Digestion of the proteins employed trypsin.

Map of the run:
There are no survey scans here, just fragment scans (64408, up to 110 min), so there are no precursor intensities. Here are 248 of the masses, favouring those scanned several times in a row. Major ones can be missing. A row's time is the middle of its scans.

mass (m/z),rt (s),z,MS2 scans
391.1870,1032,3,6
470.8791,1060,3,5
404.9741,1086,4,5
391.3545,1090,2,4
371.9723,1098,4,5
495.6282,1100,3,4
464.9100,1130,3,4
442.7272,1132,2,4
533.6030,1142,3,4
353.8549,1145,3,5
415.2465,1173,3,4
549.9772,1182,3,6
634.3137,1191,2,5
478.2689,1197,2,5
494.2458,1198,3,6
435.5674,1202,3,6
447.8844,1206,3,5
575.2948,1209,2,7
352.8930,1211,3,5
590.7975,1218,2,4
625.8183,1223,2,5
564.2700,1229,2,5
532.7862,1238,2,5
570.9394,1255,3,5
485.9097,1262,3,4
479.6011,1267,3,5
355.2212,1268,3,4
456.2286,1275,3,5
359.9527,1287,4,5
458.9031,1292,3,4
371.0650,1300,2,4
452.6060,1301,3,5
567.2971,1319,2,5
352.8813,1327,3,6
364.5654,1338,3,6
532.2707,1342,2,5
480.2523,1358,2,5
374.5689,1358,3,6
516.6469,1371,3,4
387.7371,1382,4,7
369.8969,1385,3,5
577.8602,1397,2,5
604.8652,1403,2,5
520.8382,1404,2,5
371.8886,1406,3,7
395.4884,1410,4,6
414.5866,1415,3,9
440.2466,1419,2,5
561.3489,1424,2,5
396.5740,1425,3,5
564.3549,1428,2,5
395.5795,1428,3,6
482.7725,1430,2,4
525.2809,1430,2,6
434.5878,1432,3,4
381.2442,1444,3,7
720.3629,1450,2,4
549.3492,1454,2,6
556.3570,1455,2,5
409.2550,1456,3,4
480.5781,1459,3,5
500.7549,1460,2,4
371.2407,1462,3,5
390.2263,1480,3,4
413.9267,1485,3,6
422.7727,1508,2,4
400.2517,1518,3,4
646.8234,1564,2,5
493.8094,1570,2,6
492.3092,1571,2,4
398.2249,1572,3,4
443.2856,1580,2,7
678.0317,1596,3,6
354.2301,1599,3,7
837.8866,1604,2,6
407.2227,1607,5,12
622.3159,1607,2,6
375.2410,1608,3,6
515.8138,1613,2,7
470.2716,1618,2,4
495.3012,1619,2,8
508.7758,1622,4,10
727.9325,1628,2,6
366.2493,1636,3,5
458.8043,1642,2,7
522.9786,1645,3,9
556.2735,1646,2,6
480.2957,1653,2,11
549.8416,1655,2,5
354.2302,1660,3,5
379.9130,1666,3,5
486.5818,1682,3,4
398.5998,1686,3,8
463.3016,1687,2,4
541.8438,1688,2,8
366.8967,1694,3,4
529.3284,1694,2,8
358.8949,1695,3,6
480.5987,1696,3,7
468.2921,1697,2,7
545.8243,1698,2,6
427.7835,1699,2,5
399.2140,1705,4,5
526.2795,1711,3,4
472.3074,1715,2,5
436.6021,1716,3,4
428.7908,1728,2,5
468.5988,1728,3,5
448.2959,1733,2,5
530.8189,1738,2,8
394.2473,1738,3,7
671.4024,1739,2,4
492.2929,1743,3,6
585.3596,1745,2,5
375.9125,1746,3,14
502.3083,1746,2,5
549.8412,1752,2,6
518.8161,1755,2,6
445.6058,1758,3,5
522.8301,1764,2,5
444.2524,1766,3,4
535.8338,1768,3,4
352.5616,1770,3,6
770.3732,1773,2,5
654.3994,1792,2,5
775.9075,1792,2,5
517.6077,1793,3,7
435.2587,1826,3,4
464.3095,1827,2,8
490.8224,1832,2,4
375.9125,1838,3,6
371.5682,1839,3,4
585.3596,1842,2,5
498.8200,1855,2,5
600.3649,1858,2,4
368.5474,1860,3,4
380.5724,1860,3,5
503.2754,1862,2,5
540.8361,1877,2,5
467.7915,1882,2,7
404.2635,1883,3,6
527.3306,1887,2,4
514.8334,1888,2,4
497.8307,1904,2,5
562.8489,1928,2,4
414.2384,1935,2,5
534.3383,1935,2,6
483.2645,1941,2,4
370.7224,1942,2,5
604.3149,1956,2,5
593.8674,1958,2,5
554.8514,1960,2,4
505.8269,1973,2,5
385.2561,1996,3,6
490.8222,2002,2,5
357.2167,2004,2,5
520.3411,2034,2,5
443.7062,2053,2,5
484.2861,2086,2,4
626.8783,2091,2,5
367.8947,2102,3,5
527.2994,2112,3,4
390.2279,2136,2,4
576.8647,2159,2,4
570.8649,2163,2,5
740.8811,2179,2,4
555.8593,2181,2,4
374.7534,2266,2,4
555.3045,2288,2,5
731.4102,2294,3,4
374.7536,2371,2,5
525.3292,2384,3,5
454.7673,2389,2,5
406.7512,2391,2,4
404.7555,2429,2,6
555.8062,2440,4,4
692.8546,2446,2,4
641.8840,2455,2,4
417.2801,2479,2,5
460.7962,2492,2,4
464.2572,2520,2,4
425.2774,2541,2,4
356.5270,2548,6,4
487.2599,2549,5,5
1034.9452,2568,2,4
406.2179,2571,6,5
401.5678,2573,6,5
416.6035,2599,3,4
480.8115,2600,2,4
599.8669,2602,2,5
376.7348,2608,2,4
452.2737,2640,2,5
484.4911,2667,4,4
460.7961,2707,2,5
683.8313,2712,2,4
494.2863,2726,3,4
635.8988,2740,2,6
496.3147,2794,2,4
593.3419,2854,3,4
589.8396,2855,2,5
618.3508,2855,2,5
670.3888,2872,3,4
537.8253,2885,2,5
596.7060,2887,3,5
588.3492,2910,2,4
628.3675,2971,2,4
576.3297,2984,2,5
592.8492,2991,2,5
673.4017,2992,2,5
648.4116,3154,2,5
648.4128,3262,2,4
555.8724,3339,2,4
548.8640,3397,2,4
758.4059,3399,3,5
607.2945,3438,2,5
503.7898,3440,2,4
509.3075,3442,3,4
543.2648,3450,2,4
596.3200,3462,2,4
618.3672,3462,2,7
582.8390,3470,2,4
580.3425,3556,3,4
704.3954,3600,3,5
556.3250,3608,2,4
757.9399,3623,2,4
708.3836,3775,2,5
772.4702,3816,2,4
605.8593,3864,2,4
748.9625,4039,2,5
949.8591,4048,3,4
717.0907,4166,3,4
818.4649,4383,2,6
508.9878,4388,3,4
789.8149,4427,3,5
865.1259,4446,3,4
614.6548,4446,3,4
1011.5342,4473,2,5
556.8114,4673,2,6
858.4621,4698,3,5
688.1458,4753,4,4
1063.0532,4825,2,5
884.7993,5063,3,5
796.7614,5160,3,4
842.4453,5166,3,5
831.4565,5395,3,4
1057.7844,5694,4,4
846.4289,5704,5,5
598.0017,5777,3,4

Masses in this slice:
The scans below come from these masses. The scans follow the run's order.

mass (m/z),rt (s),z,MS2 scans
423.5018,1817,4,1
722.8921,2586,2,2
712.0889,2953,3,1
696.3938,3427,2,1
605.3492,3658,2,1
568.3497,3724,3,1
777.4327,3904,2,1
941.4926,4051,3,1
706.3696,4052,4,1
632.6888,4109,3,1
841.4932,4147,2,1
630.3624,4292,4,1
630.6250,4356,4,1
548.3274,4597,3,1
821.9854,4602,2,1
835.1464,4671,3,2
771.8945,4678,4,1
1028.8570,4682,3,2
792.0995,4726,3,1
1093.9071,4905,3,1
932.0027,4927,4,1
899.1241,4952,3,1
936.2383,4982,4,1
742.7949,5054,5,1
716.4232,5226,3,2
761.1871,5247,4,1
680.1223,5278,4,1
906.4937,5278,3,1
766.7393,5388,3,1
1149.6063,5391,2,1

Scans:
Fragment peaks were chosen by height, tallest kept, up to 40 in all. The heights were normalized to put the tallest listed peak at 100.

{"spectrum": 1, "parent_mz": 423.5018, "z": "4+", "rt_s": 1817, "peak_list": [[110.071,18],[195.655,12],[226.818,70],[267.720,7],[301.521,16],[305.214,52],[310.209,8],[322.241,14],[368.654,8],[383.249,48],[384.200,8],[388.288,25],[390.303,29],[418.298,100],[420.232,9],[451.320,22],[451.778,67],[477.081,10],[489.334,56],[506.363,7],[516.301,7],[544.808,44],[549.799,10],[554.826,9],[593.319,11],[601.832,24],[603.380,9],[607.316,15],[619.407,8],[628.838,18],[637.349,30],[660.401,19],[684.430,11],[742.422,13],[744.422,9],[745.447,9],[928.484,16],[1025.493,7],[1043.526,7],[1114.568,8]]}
Possible peptides:
* [TMTpro]-IANGEHTGRK[TMTpro] - 99%
Fragment matches:
- imm. H, 110.071
- y5^3, 301.521
- cleaved tag, 305.214
- y4^2, 383.249
- a1, 390.303
- b1, 418.298
- y1, 451.320
- y5^2, 451.778
- b2, 489.334
- y6^2, 516.301
- y7^2, 544.808
- y8-NH3^2, 593.319
- y8^2, 601.832
- b3, 603.380
- y9-NH3^2, 628.838
- y9^2, 637.349
- b4, 660.401

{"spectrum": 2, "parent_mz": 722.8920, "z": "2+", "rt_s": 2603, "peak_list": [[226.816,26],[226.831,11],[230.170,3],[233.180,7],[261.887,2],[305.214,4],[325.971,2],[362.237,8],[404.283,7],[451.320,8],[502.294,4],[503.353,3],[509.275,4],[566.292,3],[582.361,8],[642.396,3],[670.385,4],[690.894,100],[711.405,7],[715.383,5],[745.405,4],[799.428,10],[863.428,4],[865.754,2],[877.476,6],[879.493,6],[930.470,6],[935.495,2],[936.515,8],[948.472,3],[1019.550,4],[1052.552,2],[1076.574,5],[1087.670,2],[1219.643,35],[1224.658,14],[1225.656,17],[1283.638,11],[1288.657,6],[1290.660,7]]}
Possible peptides:
* [TMTpro]-GM[Oxidation]GPAEMK[TMTpro] - 90%
Fragment matches:
- cleaved tag, 305.214
- b1, 362.237
- y1, 451.320
- b3-CH4SO, 502.294
- b2, 509.275
- b3, 566.292
- y2, 582.361
- b5-CH4SO, 670.385
- precursor-CH4SO^2, 690.894
- y3, 711.405
- b6-CH4SO, 799.428
- b6, 863.428
- y5, 879.493
- b7-CH4SO, 930.470
- y6, 936.515
- y7-CH4SO, 1019.550

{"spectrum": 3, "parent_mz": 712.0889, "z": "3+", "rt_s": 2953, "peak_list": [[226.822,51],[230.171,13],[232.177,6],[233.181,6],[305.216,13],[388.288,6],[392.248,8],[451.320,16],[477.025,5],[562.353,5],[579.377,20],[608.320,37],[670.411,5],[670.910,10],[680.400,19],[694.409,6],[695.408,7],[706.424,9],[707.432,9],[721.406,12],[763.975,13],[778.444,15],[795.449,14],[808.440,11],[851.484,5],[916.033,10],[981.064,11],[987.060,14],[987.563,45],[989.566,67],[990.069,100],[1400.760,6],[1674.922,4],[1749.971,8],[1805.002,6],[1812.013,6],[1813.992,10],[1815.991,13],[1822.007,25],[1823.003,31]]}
Possible peptides:
* [TMTpro]-STDISVK[TMTpro]TDQK[TMTpro] - 99%
Fragment matches:
- cleaved tag, 305.216
- b1, 392.248
- y1, 451.320
- y2-NH3, 562.353
- y2, 579.377
- b3, 608.320
- b7^2, 670.411
- y3, 694.409
- precursor-NH3^3, 706.424
- y7^2, 707.432
- b4, 721.406
- y8^2, 763.975
- b9^2, 778.444
- y4, 795.449
- b5, 808.440

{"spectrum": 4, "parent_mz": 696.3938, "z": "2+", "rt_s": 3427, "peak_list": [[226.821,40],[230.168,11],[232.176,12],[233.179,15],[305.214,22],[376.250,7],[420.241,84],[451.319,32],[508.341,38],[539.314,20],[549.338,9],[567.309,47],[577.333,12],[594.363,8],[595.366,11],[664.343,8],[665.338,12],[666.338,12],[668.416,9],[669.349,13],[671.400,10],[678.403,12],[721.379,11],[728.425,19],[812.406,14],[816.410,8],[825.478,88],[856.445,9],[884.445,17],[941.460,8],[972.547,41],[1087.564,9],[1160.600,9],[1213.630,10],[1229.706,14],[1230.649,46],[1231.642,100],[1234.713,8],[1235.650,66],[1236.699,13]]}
Possible peptides:
* [TMTpro]-DFPGYGK[TMTpro] - 99%
Fragment matches:
- cleaved tag, 305.214
- b1, 420.241
- y1, 451.319
- y2, 508.341
- a2, 539.314
- b2, 567.309
- y3, 671.400
- b4, 721.379
- y4, 728.425
- y5, 825.478
- b5, 884.445
- b6, 941.460
- y6, 972.547

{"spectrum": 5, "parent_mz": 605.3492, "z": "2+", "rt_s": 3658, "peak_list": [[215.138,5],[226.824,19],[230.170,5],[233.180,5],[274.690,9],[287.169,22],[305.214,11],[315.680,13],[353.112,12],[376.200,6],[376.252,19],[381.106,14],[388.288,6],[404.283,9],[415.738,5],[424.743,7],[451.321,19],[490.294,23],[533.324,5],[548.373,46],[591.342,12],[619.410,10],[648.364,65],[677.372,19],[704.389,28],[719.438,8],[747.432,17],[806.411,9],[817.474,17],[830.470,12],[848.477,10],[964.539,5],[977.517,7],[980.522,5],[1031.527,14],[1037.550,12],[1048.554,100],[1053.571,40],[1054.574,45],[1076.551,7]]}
Possible peptides:
* [TMTpro]-VEGNLFAR - 90%
Fragment matches:
- cleaved tag, 305.214
- y3-NH3, 376.200
- b1, 404.283
- b2, 533.324
- y6, 677.372
- b4, 704.389
- y7, 806.411
- b5, 817.474
- b6, 964.539

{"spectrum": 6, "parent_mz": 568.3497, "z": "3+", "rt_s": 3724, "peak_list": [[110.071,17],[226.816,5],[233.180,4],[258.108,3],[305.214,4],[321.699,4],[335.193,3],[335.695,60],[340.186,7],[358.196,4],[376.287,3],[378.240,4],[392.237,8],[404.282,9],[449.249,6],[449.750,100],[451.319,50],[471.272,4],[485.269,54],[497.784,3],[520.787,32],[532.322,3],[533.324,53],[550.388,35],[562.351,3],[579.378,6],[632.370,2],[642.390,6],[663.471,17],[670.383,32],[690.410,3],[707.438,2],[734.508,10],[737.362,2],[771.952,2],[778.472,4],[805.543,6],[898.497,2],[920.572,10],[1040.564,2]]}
Possible peptides:
* [TMTpro]-VEHIDAALVK[TMTpro] - 99%
Fragment matches:
- imm. H, 110.071
- DAA internal, 258.108
- cleaved tag, 305.214
- b3^2, 335.695
- a1, 376.287
- b4^2, 392.237
- b1, 404.282
- b5^2, 449.750
- y1, 451.319
- b6^2, 485.269
- b7^2, 520.787
- b2, 533.324
- y2, 550.388
- precursor-H2O^3, 562.351
- a3, 642.390
- y3, 663.471
- b3, 670.383
- y4, 734.508
- y5, 805.543
- b5, 898.497
- y6, 920.572
- b7, 1040.564

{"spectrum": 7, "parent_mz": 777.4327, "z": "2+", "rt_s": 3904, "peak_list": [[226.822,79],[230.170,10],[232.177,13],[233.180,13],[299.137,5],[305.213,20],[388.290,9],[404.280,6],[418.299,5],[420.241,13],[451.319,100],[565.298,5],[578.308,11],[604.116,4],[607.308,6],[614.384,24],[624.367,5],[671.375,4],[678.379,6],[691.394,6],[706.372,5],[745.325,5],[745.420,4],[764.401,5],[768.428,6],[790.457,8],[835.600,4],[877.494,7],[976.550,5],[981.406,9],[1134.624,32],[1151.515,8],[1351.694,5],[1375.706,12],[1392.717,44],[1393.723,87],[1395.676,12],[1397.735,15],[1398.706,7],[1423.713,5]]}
Possible peptides:
* [TMTpro]-DGTIVSVQGFAR - 90%
Fragment matches:
- cleaved tag, 305.213
- b1, 420.241
- b3, 578.308
- b4, 691.394
- y7, 764.401
- precursor-H2O^2, 768.428
- b5, 790.457
- b6, 877.494
- b7, 976.550
- y11, 1134.624

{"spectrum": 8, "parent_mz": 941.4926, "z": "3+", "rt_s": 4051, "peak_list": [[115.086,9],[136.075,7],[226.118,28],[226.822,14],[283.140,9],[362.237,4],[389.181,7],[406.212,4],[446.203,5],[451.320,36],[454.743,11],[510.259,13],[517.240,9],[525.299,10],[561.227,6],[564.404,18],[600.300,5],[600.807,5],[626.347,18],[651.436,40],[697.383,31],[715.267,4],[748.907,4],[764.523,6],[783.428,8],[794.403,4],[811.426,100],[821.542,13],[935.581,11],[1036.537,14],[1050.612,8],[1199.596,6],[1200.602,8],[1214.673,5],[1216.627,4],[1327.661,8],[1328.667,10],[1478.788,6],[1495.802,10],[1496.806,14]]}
Possible peptides:
* [TMTpro]-GYTANPQYQPANYDNGLSLK[TMTpro] - 99%
Fragment matches:
- imm. Y, 136.075
- PQ internal, 226.118
- ANP internal, 283.140
- b1, 362.237
- PQY internal, 389.181
- PANY internal, 446.203
- y1, 451.320
- PQYQ internal, 517.240
- b2, 525.299
- PANYD internal, 561.227
- y2, 564.404
- b3, 626.347
- y3, 651.436
- b4, 697.383
- y4, 764.523
- a5, 783.428
- b5-NH3, 794.403
- b5, 811.426
- y5, 821.542
- y6, 935.581
- b7, 1036.537
- y7, 1050.612
- b8, 1199.596
- b8 iso1, 1200.602
- b9, 1327.661
- b9 iso1, 1328.667
- y11-NH3, 1478.788
- y11, 1495.802
- y11 iso1, 1496.806

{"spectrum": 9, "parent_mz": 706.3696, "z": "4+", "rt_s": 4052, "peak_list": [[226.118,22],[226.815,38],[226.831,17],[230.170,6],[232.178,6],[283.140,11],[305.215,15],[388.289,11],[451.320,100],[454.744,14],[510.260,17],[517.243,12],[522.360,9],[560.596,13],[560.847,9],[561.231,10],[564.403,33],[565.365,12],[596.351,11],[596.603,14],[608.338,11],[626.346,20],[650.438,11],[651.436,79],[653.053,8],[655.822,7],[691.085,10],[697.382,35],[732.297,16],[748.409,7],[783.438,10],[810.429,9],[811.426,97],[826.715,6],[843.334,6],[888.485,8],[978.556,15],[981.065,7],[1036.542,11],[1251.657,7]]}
The same neutral mass as scan 8, at another charge and at about the same time. Recurring here: that scan's b3, b4, b5, b7, y1, y2 and y3.
Possible peptides:
* [TMTpro]-GYTANPQYQPANYDNGLSLK[TMTpro] - 90%
Fragment matches:
- PQ internal, 226.118
- ANP internal, 283.140
- cleaved tag, 305.215
- y1, 451.320
- PQYQ internal, 517.243
- PANYD internal, 561.231
- y2, 564.403
- b3-H2O, 608.338
- b3, 626.346
- y3, 651.436
- b4, 697.382
- y11^2, 748.409
- b5, 811.426
- b7, 1036.542

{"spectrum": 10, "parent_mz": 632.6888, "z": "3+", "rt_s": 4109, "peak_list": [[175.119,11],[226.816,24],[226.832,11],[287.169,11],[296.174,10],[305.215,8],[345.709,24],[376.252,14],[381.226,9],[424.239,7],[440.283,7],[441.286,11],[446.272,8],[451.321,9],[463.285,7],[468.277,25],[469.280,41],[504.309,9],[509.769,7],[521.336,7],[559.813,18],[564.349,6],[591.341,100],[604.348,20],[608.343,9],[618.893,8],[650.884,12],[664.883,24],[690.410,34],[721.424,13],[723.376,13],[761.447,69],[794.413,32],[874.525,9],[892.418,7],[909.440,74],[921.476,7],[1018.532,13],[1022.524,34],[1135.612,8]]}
Possible peptides:
* [TMTpro]-ASQVAILNANYIASR selected as M+1 - 90%
Fragment matches:
- y1, 175.119
- cleaved tag, 305.215
- b1, 376.252
- y4, 446.272
- b2, 463.285
- b3, 591.341
- b4, 690.410
- y6, 723.376
- b5, 761.447
- y7, 794.413
- b6, 874.525

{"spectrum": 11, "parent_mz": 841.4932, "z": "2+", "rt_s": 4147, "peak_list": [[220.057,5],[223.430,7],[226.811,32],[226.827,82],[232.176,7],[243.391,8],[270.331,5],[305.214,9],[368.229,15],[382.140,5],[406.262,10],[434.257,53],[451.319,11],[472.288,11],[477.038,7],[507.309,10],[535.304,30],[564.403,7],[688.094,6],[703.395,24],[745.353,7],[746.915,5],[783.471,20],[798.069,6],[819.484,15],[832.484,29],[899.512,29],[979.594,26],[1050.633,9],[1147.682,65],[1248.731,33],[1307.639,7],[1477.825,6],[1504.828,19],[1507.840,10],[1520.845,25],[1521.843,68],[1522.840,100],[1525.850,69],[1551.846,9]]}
Possible peptides:
* [TMTpro]-ETPAPVPTLSPLR - 99%
Fragment matches:
- cleaved tag, 305.214
- y3-NH3, 368.229
- a1, 406.262
- b1, 434.257
- y4, 472.288
- a2, 507.309
- b2, 535.304
- b4, 703.395
- y7, 783.471
- precursor-H2O^2, 832.484
- b6, 899.512
- y9, 979.594
- y10, 1050.633
- y11, 1147.682
- y12, 1248.731

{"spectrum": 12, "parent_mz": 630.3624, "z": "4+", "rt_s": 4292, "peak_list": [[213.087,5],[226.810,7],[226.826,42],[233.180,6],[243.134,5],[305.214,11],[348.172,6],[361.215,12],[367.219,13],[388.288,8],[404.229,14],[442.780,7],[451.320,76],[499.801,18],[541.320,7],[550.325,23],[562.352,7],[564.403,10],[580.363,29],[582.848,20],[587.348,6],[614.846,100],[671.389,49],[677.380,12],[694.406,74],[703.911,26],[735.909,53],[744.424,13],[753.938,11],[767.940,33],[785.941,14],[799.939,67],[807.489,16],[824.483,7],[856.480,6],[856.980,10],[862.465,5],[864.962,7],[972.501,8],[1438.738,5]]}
Possible peptides:
* [TMTpro]-M[Oxidation]K[TMTpro]NTELEQLINEK[TMTpro] - 99%
Fragment matches:
- EL internal, 243.134
- cleaved tag, 305.214
- b2^2, 442.780
- y1, 451.320
- b3^2, 499.801
- b4-H2O^2, 541.320
- b4^2, 550.325
- y2-H2O, 562.352
- y2, 580.363
- b5^2, 614.846
- b6^2, 671.389
- y3-NH3, 677.380
- y3, 694.406
- b7^2, 735.909
- b8^2, 799.939
- y4, 807.489
- b9^2, 856.480
- b9^2 iso1, 856.980

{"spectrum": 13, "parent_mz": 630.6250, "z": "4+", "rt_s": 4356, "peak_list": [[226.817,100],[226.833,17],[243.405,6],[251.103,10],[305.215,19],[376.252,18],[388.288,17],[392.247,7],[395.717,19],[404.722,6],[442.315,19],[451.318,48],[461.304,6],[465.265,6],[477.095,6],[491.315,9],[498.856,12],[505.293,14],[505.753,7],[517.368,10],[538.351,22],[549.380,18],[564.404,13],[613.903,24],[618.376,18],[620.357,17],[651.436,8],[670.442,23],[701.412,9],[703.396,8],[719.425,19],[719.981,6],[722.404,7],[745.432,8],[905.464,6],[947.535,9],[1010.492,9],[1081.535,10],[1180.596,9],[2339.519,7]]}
Possible peptides:
* [TMTpro]-SVETSSDAVIETLK[TMTpro]K[TMTpro] - 99%
Fragment matches:
- cleaved tag, 305.215
- b1, 392.247
- y2^2, 442.315
- y1, 451.318
- b2, 491.315
- y3^2, 498.856
- y4^2, 549.380
- y5^2, 613.903
- b3, 620.357
- y6^2, 670.442
- b4-H2O, 703.396
- y7^2, 719.981
- b7, 1010.492
- b8, 1081.535
- b9, 1180.596
Likely also present: [TMTpro]-AEITLDYQLK[TMTpro]S (3+), giving b2 505.293, y2 538.351, b3 618.376, y3 651.436, b4 719.425, b6 947.535

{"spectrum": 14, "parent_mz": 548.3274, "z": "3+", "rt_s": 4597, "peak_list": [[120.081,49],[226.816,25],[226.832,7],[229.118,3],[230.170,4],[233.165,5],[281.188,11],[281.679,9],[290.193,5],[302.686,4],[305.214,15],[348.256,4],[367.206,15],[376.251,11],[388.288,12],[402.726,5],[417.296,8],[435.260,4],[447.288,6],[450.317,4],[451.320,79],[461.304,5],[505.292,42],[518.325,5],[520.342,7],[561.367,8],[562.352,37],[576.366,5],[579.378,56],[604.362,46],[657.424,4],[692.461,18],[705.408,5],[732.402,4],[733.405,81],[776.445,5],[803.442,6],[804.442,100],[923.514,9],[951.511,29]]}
Possible peptides:
* [TMTpro]-AEVEAFLQK[TMTpro] - 99%
Fragment matches:
- imm. F, 120.081
- EV internal, 229.118
- y2-NH3^2, 281.679
- y2^2, 290.193
- cleaved tag, 305.214
- a1, 348.256
- b1, 376.251
- y1, 451.320
- b2, 505.292
- y2-H2O, 561.367
- y2-NH3, 562.352
- a3, 576.366
- y2, 579.378
- b3, 604.362
- y3, 692.461
- a4, 705.408
- b4, 733.405
- a5, 776.445
- b5, 804.442
- a6, 923.514
- b6, 951.511

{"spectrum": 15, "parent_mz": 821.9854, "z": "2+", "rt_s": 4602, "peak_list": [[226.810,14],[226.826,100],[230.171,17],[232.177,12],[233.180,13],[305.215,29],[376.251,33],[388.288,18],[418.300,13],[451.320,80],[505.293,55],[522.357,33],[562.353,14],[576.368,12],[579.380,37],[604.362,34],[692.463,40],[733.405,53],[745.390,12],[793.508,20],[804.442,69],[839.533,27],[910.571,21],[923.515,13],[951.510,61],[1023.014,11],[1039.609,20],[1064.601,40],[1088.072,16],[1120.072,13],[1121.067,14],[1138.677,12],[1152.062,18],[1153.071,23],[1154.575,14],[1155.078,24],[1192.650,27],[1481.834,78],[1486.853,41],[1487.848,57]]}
Same neutral mass as scan 14, in a different charge state and at about the same time. Shared peaks include that scan's b2, b3, b4, b5, b6, y1, y2 and y3.
Possible peptides:
* [TMTpro]-AEVEAFLQK[TMTpro] - 99%
Fragment matches:
- cleaved tag, 305.215
- b1, 376.251
- y1, 451.320
- b2, 505.293
- y2-NH3, 562.353
- a3, 576.368
- y2, 579.380
- b3, 604.362
- y3, 692.463
- b4, 733.405
- b5, 804.442
- y4, 839.533
- y5, 910.571
- a6, 923.515
- b6, 951.510
- y6, 1039.609
- b7, 1064.601
- y7, 1138.677
- b8, 1192.650

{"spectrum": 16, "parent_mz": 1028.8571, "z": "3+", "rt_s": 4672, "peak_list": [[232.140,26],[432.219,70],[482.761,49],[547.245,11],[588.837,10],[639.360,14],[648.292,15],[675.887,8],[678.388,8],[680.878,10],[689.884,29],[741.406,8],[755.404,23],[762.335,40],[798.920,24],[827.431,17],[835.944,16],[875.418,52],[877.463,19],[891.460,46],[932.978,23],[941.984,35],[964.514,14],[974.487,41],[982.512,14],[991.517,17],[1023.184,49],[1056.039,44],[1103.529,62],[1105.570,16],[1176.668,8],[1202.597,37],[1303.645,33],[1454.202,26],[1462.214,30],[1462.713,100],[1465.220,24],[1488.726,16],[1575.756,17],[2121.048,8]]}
Possible peptides:
* [TMTpro]-AYRPGDVLTTMSGQTVEVLNTDAEGR - 99%
Fragment matches:
- y2, 232.140
- y4, 432.219
- b6^2, 482.761
- y5, 547.245
- b8^2, 588.837
- b9^2, 639.360
- y6, 648.292
- b3-NH3, 678.388
- b10-H2O^2, 680.878
- b10^2, 689.884
- b11^2, 755.404
- y7, 762.335
- b12^2, 798.920
- b13^2, 827.431
- y8, 875.418
- b14^2, 891.460
- b15-H2O^2, 932.978
- b15^2, 941.984
- b6, 964.514
- y9, 974.487
- b16-H2O^2, 982.512
- b16^2, 991.517
- precursor-NH3^3, 1023.184
- b17^2, 1056.039
- y10, 1103.529
- b18^2, 1105.570
- b8, 1176.668
- y11, 1202.597
- y12, 1303.645
- y14, 1488.726
- y15, 1575.756
- y20, 2121.048

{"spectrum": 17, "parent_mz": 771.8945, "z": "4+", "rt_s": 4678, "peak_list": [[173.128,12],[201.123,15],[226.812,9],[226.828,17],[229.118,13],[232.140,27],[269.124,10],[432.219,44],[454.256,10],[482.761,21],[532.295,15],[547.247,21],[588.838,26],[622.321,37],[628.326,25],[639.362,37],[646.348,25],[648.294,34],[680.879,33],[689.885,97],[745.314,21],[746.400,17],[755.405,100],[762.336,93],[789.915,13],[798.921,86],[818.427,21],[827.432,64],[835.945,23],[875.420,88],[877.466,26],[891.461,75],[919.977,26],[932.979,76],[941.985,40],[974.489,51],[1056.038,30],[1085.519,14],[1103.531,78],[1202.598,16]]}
Same neutral mass as scan 16, at another charge and at about the same time. Recurring here: scan 16's y4, y5, y6, y7, y8, y9, y10 and y11.
Possible peptides:
* [TMTpro]-AYRPGDVLTTMSGQTVEVLNTDAEGR - 99%
Fragment matches:
- TV-CO internal, 173.128
- TV internal, 201.123
- VE internal, 229.118
- y2, 232.140
- y4, 432.219
- b6^2, 482.761
- b7^2, 532.295
- y5, 547.247
- b8^2, 588.838
- b9^2, 639.362
- y6, 648.294
- b10-H2O^2, 680.879
- b10^2, 689.885
- y7-NH3, 745.314
- b11-H2O^2, 746.400
- b11^2, 755.405
- y7, 762.336
- b12-H2O^2, 789.915
- b12^2, 798.921
- b13-H2O^2, 818.427
- b13^2, 827.432
- y8, 875.420
- b14^2, 891.461
- b15-H2O^2, 932.979
- b15^2, 941.985
- y9, 974.489
- b17^2, 1056.038
- y10-H2O, 1085.519
- y10, 1103.531
- y11, 1202.598

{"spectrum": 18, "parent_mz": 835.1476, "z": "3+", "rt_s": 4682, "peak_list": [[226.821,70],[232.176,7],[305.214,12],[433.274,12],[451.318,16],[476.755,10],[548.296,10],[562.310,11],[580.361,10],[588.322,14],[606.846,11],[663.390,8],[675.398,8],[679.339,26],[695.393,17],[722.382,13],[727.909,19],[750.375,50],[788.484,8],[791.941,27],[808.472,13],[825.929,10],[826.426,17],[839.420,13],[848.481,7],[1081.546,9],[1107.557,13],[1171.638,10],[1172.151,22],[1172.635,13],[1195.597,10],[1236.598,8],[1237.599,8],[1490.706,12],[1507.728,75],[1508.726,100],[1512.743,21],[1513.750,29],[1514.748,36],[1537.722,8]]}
Possible peptides:
* [TMTpro]-MK[TMTpro]NTELEQLIN[Deamidated]EK[TMTpro] - 99%
Fragment matches:
- cleaved tag, 305.214
- y1, 451.318
- y2, 580.361
- b5^2, 606.846
- b6^2, 663.390
- y3, 695.393
- b7^2, 727.909
- b8^2, 791.941
- y4, 808.472
- b9^2, 848.481

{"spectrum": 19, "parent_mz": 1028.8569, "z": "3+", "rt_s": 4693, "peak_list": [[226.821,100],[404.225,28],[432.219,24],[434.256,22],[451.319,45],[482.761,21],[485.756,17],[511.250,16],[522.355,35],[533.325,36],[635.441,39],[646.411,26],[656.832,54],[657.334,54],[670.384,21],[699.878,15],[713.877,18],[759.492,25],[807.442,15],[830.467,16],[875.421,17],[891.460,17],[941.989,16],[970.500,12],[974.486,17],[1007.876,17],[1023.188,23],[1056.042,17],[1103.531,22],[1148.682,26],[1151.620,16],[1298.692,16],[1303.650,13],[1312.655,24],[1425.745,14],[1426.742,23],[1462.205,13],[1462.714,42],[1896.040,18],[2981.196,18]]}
Same neutral mass as scan 17, in a different charge state and at about the same time. Recurring here: that scan's b6^2, b14^2, b15^2, b17^2, y4, y8, y9 and y10.
Possible peptides:
* [TMTpro]-AYRPGDVLTTMSGQTVEVLNTDAEGR - 90%
Fragment matches:
- y4, 432.219
- b6^2, 482.761
- y8, 875.421
- b14^2, 891.460
- b15^2, 941.989
- y9, 974.486
- precursor-NH3^3, 1023.188
- b17^2, 1056.042
- y10, 1103.531
- y12, 1303.650
Likely also present: [TMTpro]-LDHHYLNDIPGLENPTSEVLAK[TMTpro] (3+), giving y1 451.319, y2 522.355, b2 533.325, y3 635.441, b3 670.384, b4 807.442, b5 970.500, y8 1148.682, b8 1312.655, b9 1425.745

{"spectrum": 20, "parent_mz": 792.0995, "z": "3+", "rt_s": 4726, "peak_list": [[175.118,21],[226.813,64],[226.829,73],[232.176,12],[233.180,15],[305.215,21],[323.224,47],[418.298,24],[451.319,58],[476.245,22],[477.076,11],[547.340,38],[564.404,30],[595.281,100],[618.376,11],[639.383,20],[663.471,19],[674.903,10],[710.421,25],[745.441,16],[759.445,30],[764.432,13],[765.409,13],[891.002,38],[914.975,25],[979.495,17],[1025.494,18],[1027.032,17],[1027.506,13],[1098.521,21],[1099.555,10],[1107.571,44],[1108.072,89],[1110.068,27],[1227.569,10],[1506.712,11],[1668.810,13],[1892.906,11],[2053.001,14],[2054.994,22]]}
Possible peptides:
* [TMTpro]-VVDM[Oxidation]METGSNDVLVIK[TMTpro] - 60%
* [TMTpro]-VVDM[Oxidation]METGSNDVIVIK[TMTpro] - 30%
Leucine and isoleucine cannot be told apart here.
Fragment matches under the best match:
- cleaved tag, 305.215
- y1, 451.319
- y2, 564.404
- b3, 618.376
- y3, 663.471
- b4, 765.409
- b6, 1025.494

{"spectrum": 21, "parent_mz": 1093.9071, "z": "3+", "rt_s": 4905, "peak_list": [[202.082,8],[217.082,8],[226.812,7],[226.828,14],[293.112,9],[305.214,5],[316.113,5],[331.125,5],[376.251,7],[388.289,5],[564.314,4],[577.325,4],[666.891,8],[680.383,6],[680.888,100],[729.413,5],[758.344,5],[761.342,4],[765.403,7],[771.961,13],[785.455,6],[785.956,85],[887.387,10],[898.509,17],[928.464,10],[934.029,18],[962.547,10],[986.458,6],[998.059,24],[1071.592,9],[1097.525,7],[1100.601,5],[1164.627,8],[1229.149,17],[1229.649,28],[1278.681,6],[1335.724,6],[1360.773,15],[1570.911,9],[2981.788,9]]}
Possible peptides:
* [TMTpro]-ASNSTYK[TMTpro]PLPQAGAFGEEVIVNSEY - 99%
Fragment matches:
- SN internal, 202.082
- SE internal, 217.082
- y2-H2O, 293.112
- cleaved tag, 305.214
- GEE internal, 316.113
- NSE internal, 331.125
- b1, 376.251
- PLPQAG internal, 564.314
- b3, 577.325
- b7^2, 680.888
- b8^2, 729.413
- b5, 765.403
- b9^2, 785.956
- b11^2, 898.509
- b6, 928.464
- b12^2, 934.029
- b13^2, 962.547
- b14^2, 998.059
- b15^2, 1071.592
- b17^2, 1164.627
- b18^2, 1229.149
- b18^2 iso1, 1229.649
- b19^2, 1278.681
- b7, 1360.773
- b9, 1570.911

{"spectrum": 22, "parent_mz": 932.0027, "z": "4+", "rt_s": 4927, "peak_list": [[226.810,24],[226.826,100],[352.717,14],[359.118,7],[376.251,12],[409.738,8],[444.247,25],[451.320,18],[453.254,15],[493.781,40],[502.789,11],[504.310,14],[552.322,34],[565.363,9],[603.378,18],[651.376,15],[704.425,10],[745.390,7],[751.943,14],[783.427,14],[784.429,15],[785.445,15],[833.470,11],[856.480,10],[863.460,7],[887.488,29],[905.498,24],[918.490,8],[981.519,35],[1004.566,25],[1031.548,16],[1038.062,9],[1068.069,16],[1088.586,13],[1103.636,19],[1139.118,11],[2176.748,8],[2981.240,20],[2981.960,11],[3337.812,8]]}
Possible peptides:
* [TMTpro]-GQLTGGSVVVDMTTITNEDVK[TMTpro]DAGYNK[TMTpro] - 99%
Fragment matches:
- NED internal, 359.118
- y1, 451.320
- y2, 565.363
- b3, 603.378
- b4, 704.425
- y8^2, 751.943
- y4, 785.445
- y5, 856.480
- b7-H2O, 887.488
- b7, 905.498
- y12^2, 981.519
- b8, 1004.566
- y13^2, 1038.062
- y14^2, 1088.586
- b9, 1103.636
- y15^2, 1139.118

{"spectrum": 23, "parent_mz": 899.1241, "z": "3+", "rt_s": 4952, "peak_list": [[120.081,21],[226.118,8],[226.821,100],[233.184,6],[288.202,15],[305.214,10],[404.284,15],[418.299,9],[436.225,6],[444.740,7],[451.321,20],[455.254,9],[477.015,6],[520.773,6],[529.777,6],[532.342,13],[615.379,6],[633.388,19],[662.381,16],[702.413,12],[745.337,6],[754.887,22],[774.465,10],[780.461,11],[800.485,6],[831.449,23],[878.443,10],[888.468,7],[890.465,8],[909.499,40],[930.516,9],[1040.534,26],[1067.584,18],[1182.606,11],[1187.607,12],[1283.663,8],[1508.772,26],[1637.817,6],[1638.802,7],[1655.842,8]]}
Possible peptides:
* [TMTpro]-VQTFEMFPQTDHVETIAELR - 99%
Fragment matches:
- imm. F, 120.081
- PQ internal, 226.118
- y2, 288.202
- cleaved tag, 305.214
- b1, 404.284
- b2, 532.342
- b3-H2O, 615.379
- b3, 633.388
- y6, 702.413
- y13^2, 754.887
- b4, 780.461
- y7, 831.449
- b5, 909.499
- y8, 930.516
- b6, 1040.534
- y9, 1067.584
- y10, 1182.606
- b7, 1187.607
- y11, 1283.663
- y13, 1508.772
- y14-H2O, 1637.817
- y14-NH3, 1638.802
- y14, 1655.842

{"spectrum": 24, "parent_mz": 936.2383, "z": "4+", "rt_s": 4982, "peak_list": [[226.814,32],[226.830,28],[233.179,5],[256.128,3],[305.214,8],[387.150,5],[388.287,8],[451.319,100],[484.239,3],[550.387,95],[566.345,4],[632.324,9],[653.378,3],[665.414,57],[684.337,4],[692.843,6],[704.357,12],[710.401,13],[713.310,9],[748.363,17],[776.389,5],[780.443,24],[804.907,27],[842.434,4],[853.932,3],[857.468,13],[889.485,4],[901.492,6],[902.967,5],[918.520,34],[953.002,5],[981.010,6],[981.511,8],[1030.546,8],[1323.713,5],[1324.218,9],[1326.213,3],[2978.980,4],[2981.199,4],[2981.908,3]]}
Possible peptides:
* [TMTpro]-GAHALW[Dioxidation]EEHQIPVVGVPGTIDNDIFGSDK[TMTpro] - 35%
* something else - 65%
Fragment matches:
- PGT internal, 256.128
- cleaved tag, 305.214
- y1, 451.319
- PGTID internal, 484.239
- y2, 566.345
- y3, 653.378
- b9^2, 684.337
- y4, 710.401
- b10^2, 748.363
- b11^2, 804.907
- y5, 857.468
- b13^2, 902.967
- b15^2, 981.010
- b15^2 iso1, 981.511
- b16^2, 1030.546

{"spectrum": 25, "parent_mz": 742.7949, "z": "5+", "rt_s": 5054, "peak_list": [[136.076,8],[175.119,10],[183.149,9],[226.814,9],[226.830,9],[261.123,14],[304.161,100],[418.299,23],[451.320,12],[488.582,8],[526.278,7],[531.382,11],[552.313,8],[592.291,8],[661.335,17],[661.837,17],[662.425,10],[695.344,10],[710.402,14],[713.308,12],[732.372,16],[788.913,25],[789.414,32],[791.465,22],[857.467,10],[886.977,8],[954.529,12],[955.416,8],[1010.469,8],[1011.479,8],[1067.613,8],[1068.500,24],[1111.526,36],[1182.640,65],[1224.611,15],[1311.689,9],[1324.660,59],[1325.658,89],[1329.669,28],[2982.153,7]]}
Possible peptides:
* [TMTpro]-GAHALWEEHQIPVVGVPGTIDNDIFGSDK[TMTpro] - 60%
* something else - 40%
Fragment matches:
- y1, 451.320
- b10^3, 488.582
- b11^3, 526.278
- b3-H2O, 552.313
- y4, 710.402
- b10^2, 732.372
- b11^2, 788.913
- b11^2 iso1, 789.414
- y5, 857.467
- b13^2, 886.977
Likely also present: [TMTpro]-IIMEYLDER (2+), giving y1 175.119, y2 304.161, b2 531.382, b3 662.425, b4 791.465, b5 954.529, y7 955.416, b6 1067.613, y8 1068.500, b7 1182.640, b8 1311.689

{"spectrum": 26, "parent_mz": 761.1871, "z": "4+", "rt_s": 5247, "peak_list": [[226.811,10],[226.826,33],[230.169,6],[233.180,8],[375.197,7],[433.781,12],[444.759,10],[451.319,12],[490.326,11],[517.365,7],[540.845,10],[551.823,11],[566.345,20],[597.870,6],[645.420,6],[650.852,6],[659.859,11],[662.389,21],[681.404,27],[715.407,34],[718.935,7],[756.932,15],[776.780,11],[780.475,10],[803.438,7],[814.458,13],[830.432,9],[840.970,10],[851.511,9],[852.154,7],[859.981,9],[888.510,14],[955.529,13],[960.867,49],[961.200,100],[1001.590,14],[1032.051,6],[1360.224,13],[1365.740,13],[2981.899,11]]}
Possible peptides:
* [TMTpro]-K[TMTpro]EITNEIEDK[TMTpro]VDNILAER - 99%
Fragment matches:
- y3, 375.197
- b2^2, 433.781
- b3^2, 490.326
- b4^2, 540.845
- b5^2, 597.870
- b6^2, 662.389
- y9^2, 681.404
- y6, 715.407
- b7^2, 718.935
- precursor-NH3^4, 756.932
- y11^2, 803.438
- b13^3, 814.458
- y7, 830.432
- b9^2, 840.970
- b14^3, 852.154
- y12^2, 859.981
- y15^2, 1032.051

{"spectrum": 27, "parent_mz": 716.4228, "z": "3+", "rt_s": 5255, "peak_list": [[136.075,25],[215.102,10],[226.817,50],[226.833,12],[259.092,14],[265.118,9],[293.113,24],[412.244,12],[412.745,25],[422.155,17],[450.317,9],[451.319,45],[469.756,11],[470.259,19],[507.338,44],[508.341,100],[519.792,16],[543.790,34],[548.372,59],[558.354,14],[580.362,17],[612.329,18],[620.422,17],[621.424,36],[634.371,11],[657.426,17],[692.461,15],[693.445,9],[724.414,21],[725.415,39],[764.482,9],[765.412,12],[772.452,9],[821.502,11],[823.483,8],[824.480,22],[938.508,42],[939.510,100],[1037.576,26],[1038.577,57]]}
Possible peptides:
* [TMTpro]-GPVVDENALIAALQ[Deamidated]K[TMTpro] - 90%
Fragment matches:
- y1, 451.319
- b3, 558.354
- y2, 580.362
- b4, 657.426
- y3, 693.445
- y4, 764.482
- b5, 772.452

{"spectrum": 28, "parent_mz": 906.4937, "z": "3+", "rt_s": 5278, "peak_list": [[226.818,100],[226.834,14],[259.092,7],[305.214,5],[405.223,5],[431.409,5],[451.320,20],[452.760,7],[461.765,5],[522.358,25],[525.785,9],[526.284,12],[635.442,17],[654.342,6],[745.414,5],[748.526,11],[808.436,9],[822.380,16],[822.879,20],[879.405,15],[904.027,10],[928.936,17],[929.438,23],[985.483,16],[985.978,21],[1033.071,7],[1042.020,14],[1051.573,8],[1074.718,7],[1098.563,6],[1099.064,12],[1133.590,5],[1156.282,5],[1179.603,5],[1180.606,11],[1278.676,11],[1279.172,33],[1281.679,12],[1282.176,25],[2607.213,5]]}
Possible peptides:
* [TMTpro]-FSDEEMREVTDNVLLIAK[TMTpro] - 99%
Fragment matches:
- cleaved tag, 305.214
- y1, 451.320
- y2, 522.358
- y3, 635.442
- b3, 654.342
- y4, 748.526
- b11^2, 822.380
- b11^2 iso1, 822.879
- b12^2, 879.405
- b13^2, 928.936
- b13^2 iso1, 929.438
- b14^2, 985.483
- b14^2 iso1, 985.978
- b15^2, 1042.020
- y7, 1074.718
- b16^2, 1098.563
- b16^2 iso1, 1099.064
- y17^2, 1133.590

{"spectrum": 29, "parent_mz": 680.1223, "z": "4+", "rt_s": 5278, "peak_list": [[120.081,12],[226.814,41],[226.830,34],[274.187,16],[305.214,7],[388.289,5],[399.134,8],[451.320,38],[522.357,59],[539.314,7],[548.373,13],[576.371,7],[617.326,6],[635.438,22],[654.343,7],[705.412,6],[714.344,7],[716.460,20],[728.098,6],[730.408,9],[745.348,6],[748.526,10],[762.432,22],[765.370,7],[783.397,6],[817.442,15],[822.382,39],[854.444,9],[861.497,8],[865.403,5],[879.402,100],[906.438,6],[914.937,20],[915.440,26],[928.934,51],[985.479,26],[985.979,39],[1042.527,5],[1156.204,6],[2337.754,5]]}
Same neutral mass as scan 28, in a different charge state and at about the same time. The peaks in common include that scan's b11^2, b12^2, b13^2, b14^2, y1, y2, y3 and y4.
Possible peptides:
* [TMTpro]-FSDEEMREVTDNVLLIAK[TMTpro] - 99%
Fragment matches:
- imm. F, 120.081
- cleaved tag, 305.214
- y1, 451.320
- y2, 522.357
- b2, 539.314
- y3, 635.438
- b3, 654.343
- b9^2, 714.344
- y4, 748.526
- b4-H2O, 765.370
- b11^2, 822.382
- b12^2, 879.402
- b13^2, 928.934
- b14^2, 985.479
- b14^2 iso1, 985.979

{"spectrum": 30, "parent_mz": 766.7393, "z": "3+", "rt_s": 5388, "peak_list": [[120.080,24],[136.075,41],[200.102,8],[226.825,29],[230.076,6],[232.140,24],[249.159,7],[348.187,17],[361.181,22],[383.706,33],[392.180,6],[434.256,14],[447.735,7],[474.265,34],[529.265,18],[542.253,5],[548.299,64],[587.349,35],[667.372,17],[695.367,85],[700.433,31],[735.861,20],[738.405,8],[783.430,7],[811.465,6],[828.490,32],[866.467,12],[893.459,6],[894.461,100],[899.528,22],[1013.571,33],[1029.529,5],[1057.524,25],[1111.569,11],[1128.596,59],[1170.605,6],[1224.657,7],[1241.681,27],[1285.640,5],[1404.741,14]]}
Possible peptides:
* [TMTpro]-ENFAQYLDNAQLIIEGR - 99%
Fragment matches:
- imm. F, 120.080
- imm. Y, 136.075
- AQ internal, 200.102
- DN internal, 230.076
- y2, 232.140
- y3, 361.181
- YLD internal, 392.180
- b1, 434.256
- y4, 474.265
- b2, 548.299
- y5, 587.349
- a3, 667.372
- b3, 695.367
- y6, 700.433
- y7-NH3, 811.465
- y7, 828.490
- a5, 866.467
- b5, 894.461
- y8, 899.528
- y9, 1013.571
- a6, 1029.529
- b6, 1057.524
- y10-NH3, 1111.569
- y10, 1128.596
- b7, 1170.605
- y11-NH3, 1224.657
- y11, 1241.681
- b8, 1285.640
- y12, 1404.741

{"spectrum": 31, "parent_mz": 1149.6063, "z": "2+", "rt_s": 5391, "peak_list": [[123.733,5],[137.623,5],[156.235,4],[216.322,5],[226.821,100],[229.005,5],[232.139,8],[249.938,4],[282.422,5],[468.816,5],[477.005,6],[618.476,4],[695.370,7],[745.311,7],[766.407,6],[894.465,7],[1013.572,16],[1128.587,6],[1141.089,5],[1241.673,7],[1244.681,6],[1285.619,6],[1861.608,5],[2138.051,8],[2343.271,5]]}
The same neutral mass as scan 30, at another charge and at about the same time. The peaks in common include that scan's b3, b5, b8, y2, y9, y10 and y11.
Possible peptides:
* [TMTpro]-ENFAQYLDNAQLIIEGR - 90%
Fragment matches:
- y2, 232.139
- b3, 695.370
- b4, 766.407
- b5, 894.465
- y9, 1013.572
- y10, 1128.587
- precursor-NH3^2, 1141.089
- y11, 1241.673
- b8, 1285.619

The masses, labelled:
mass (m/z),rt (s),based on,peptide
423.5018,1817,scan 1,[TMTpro]-IANGEHTGRK[TMTpro]
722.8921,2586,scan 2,[TMTpro]-GM[Oxidation]GPAEMK[TMTpro]
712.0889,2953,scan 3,[TMTpro]-STDISVK[TMTpro]TDQK[TMTpro]
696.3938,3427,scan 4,[TMTpro]-DFPGYGK[TMTpro]
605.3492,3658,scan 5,[TMTpro]-VEGNLFAR
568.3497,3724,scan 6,[TMTpro]-VEHIDAALVK[TMTpro]
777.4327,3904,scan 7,[TMTpro]-DGTIVSVQGFAR
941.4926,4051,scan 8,[TMTpro]-GYTANPQYQPANYDNGLSLK[TMTpro]
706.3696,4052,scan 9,[TMTpro]-GYTANPQYQPANYDNGLSLK[TMTpro]
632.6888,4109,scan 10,[TMTpro]-ASQVAILNANYIASR selected as M+1
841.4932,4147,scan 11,[TMTpro]-ETPAPVPTLSPLR
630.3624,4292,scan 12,[TMTpro]-M[Oxidation]K[TMTpro]NTELEQLINEK[TMTpro]
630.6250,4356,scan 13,[TMTpro]-SVETSSDAVIETLK[TMTpro]K[TMTpro]
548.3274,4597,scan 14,[TMTpro]-AEVEAFLQK[TMTpro]
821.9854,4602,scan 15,[TMTpro]-AEVEAFLQK[TMTpro]
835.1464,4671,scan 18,[TMTpro]-MK[TMTpro]NTELEQLIN[Deamidated]EK[TMTpro]
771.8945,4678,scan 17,[TMTpro]-AYRPGDVLTTMSGQTVEVLNTDAEGR
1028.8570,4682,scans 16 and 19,[TMTpro]-AYRPGDVLTTMSGQTVEVLNTDAEGR
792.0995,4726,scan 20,[TMTpro]-VVDM[Oxidation]METGSNDVLVIK[TMTpro] (I or L uncertain)
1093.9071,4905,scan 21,[TMTpro]-ASNSTYK[TMTpro]PLPQAGAFGEEVIVNSEY
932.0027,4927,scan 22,[TMTpro]-GQLTGGSVVVDMTTITNEDVK[TMTpro]DAGYNK[TMTpro]
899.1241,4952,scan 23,[TMTpro]-VQTFEMFPQTDHVETIAELR
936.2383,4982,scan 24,[TMTpro]-GAHALW[Dioxidation]EEHQIPVVGVPGTIDNDIFGSDK[TMTpro] (only a guess)
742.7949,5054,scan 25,[TMTpro]-GAHALWEEHQIPVVGVPGTIDNDIFGSDK[TMTpro] (uncertain)
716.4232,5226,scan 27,[TMTpro]-GPVVDENALIAALQ[Deamidated]K[TMTpro]
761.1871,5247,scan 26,[TMTpro]-K[TMTpro]EITNEIEDK[TMTpro]VDNILAER
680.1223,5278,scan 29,[TMTpro]-FSDEEMREVTDNVLLIAK[TMTpro]
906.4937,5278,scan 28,[TMTpro]-FSDEEMREVTDNVLLIAK[TMTpro]
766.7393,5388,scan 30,[TMTpro]-ENFAQYLDNAQLIIEGR
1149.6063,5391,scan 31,[TMTpro]-ENFAQYLDNAQLIIEGR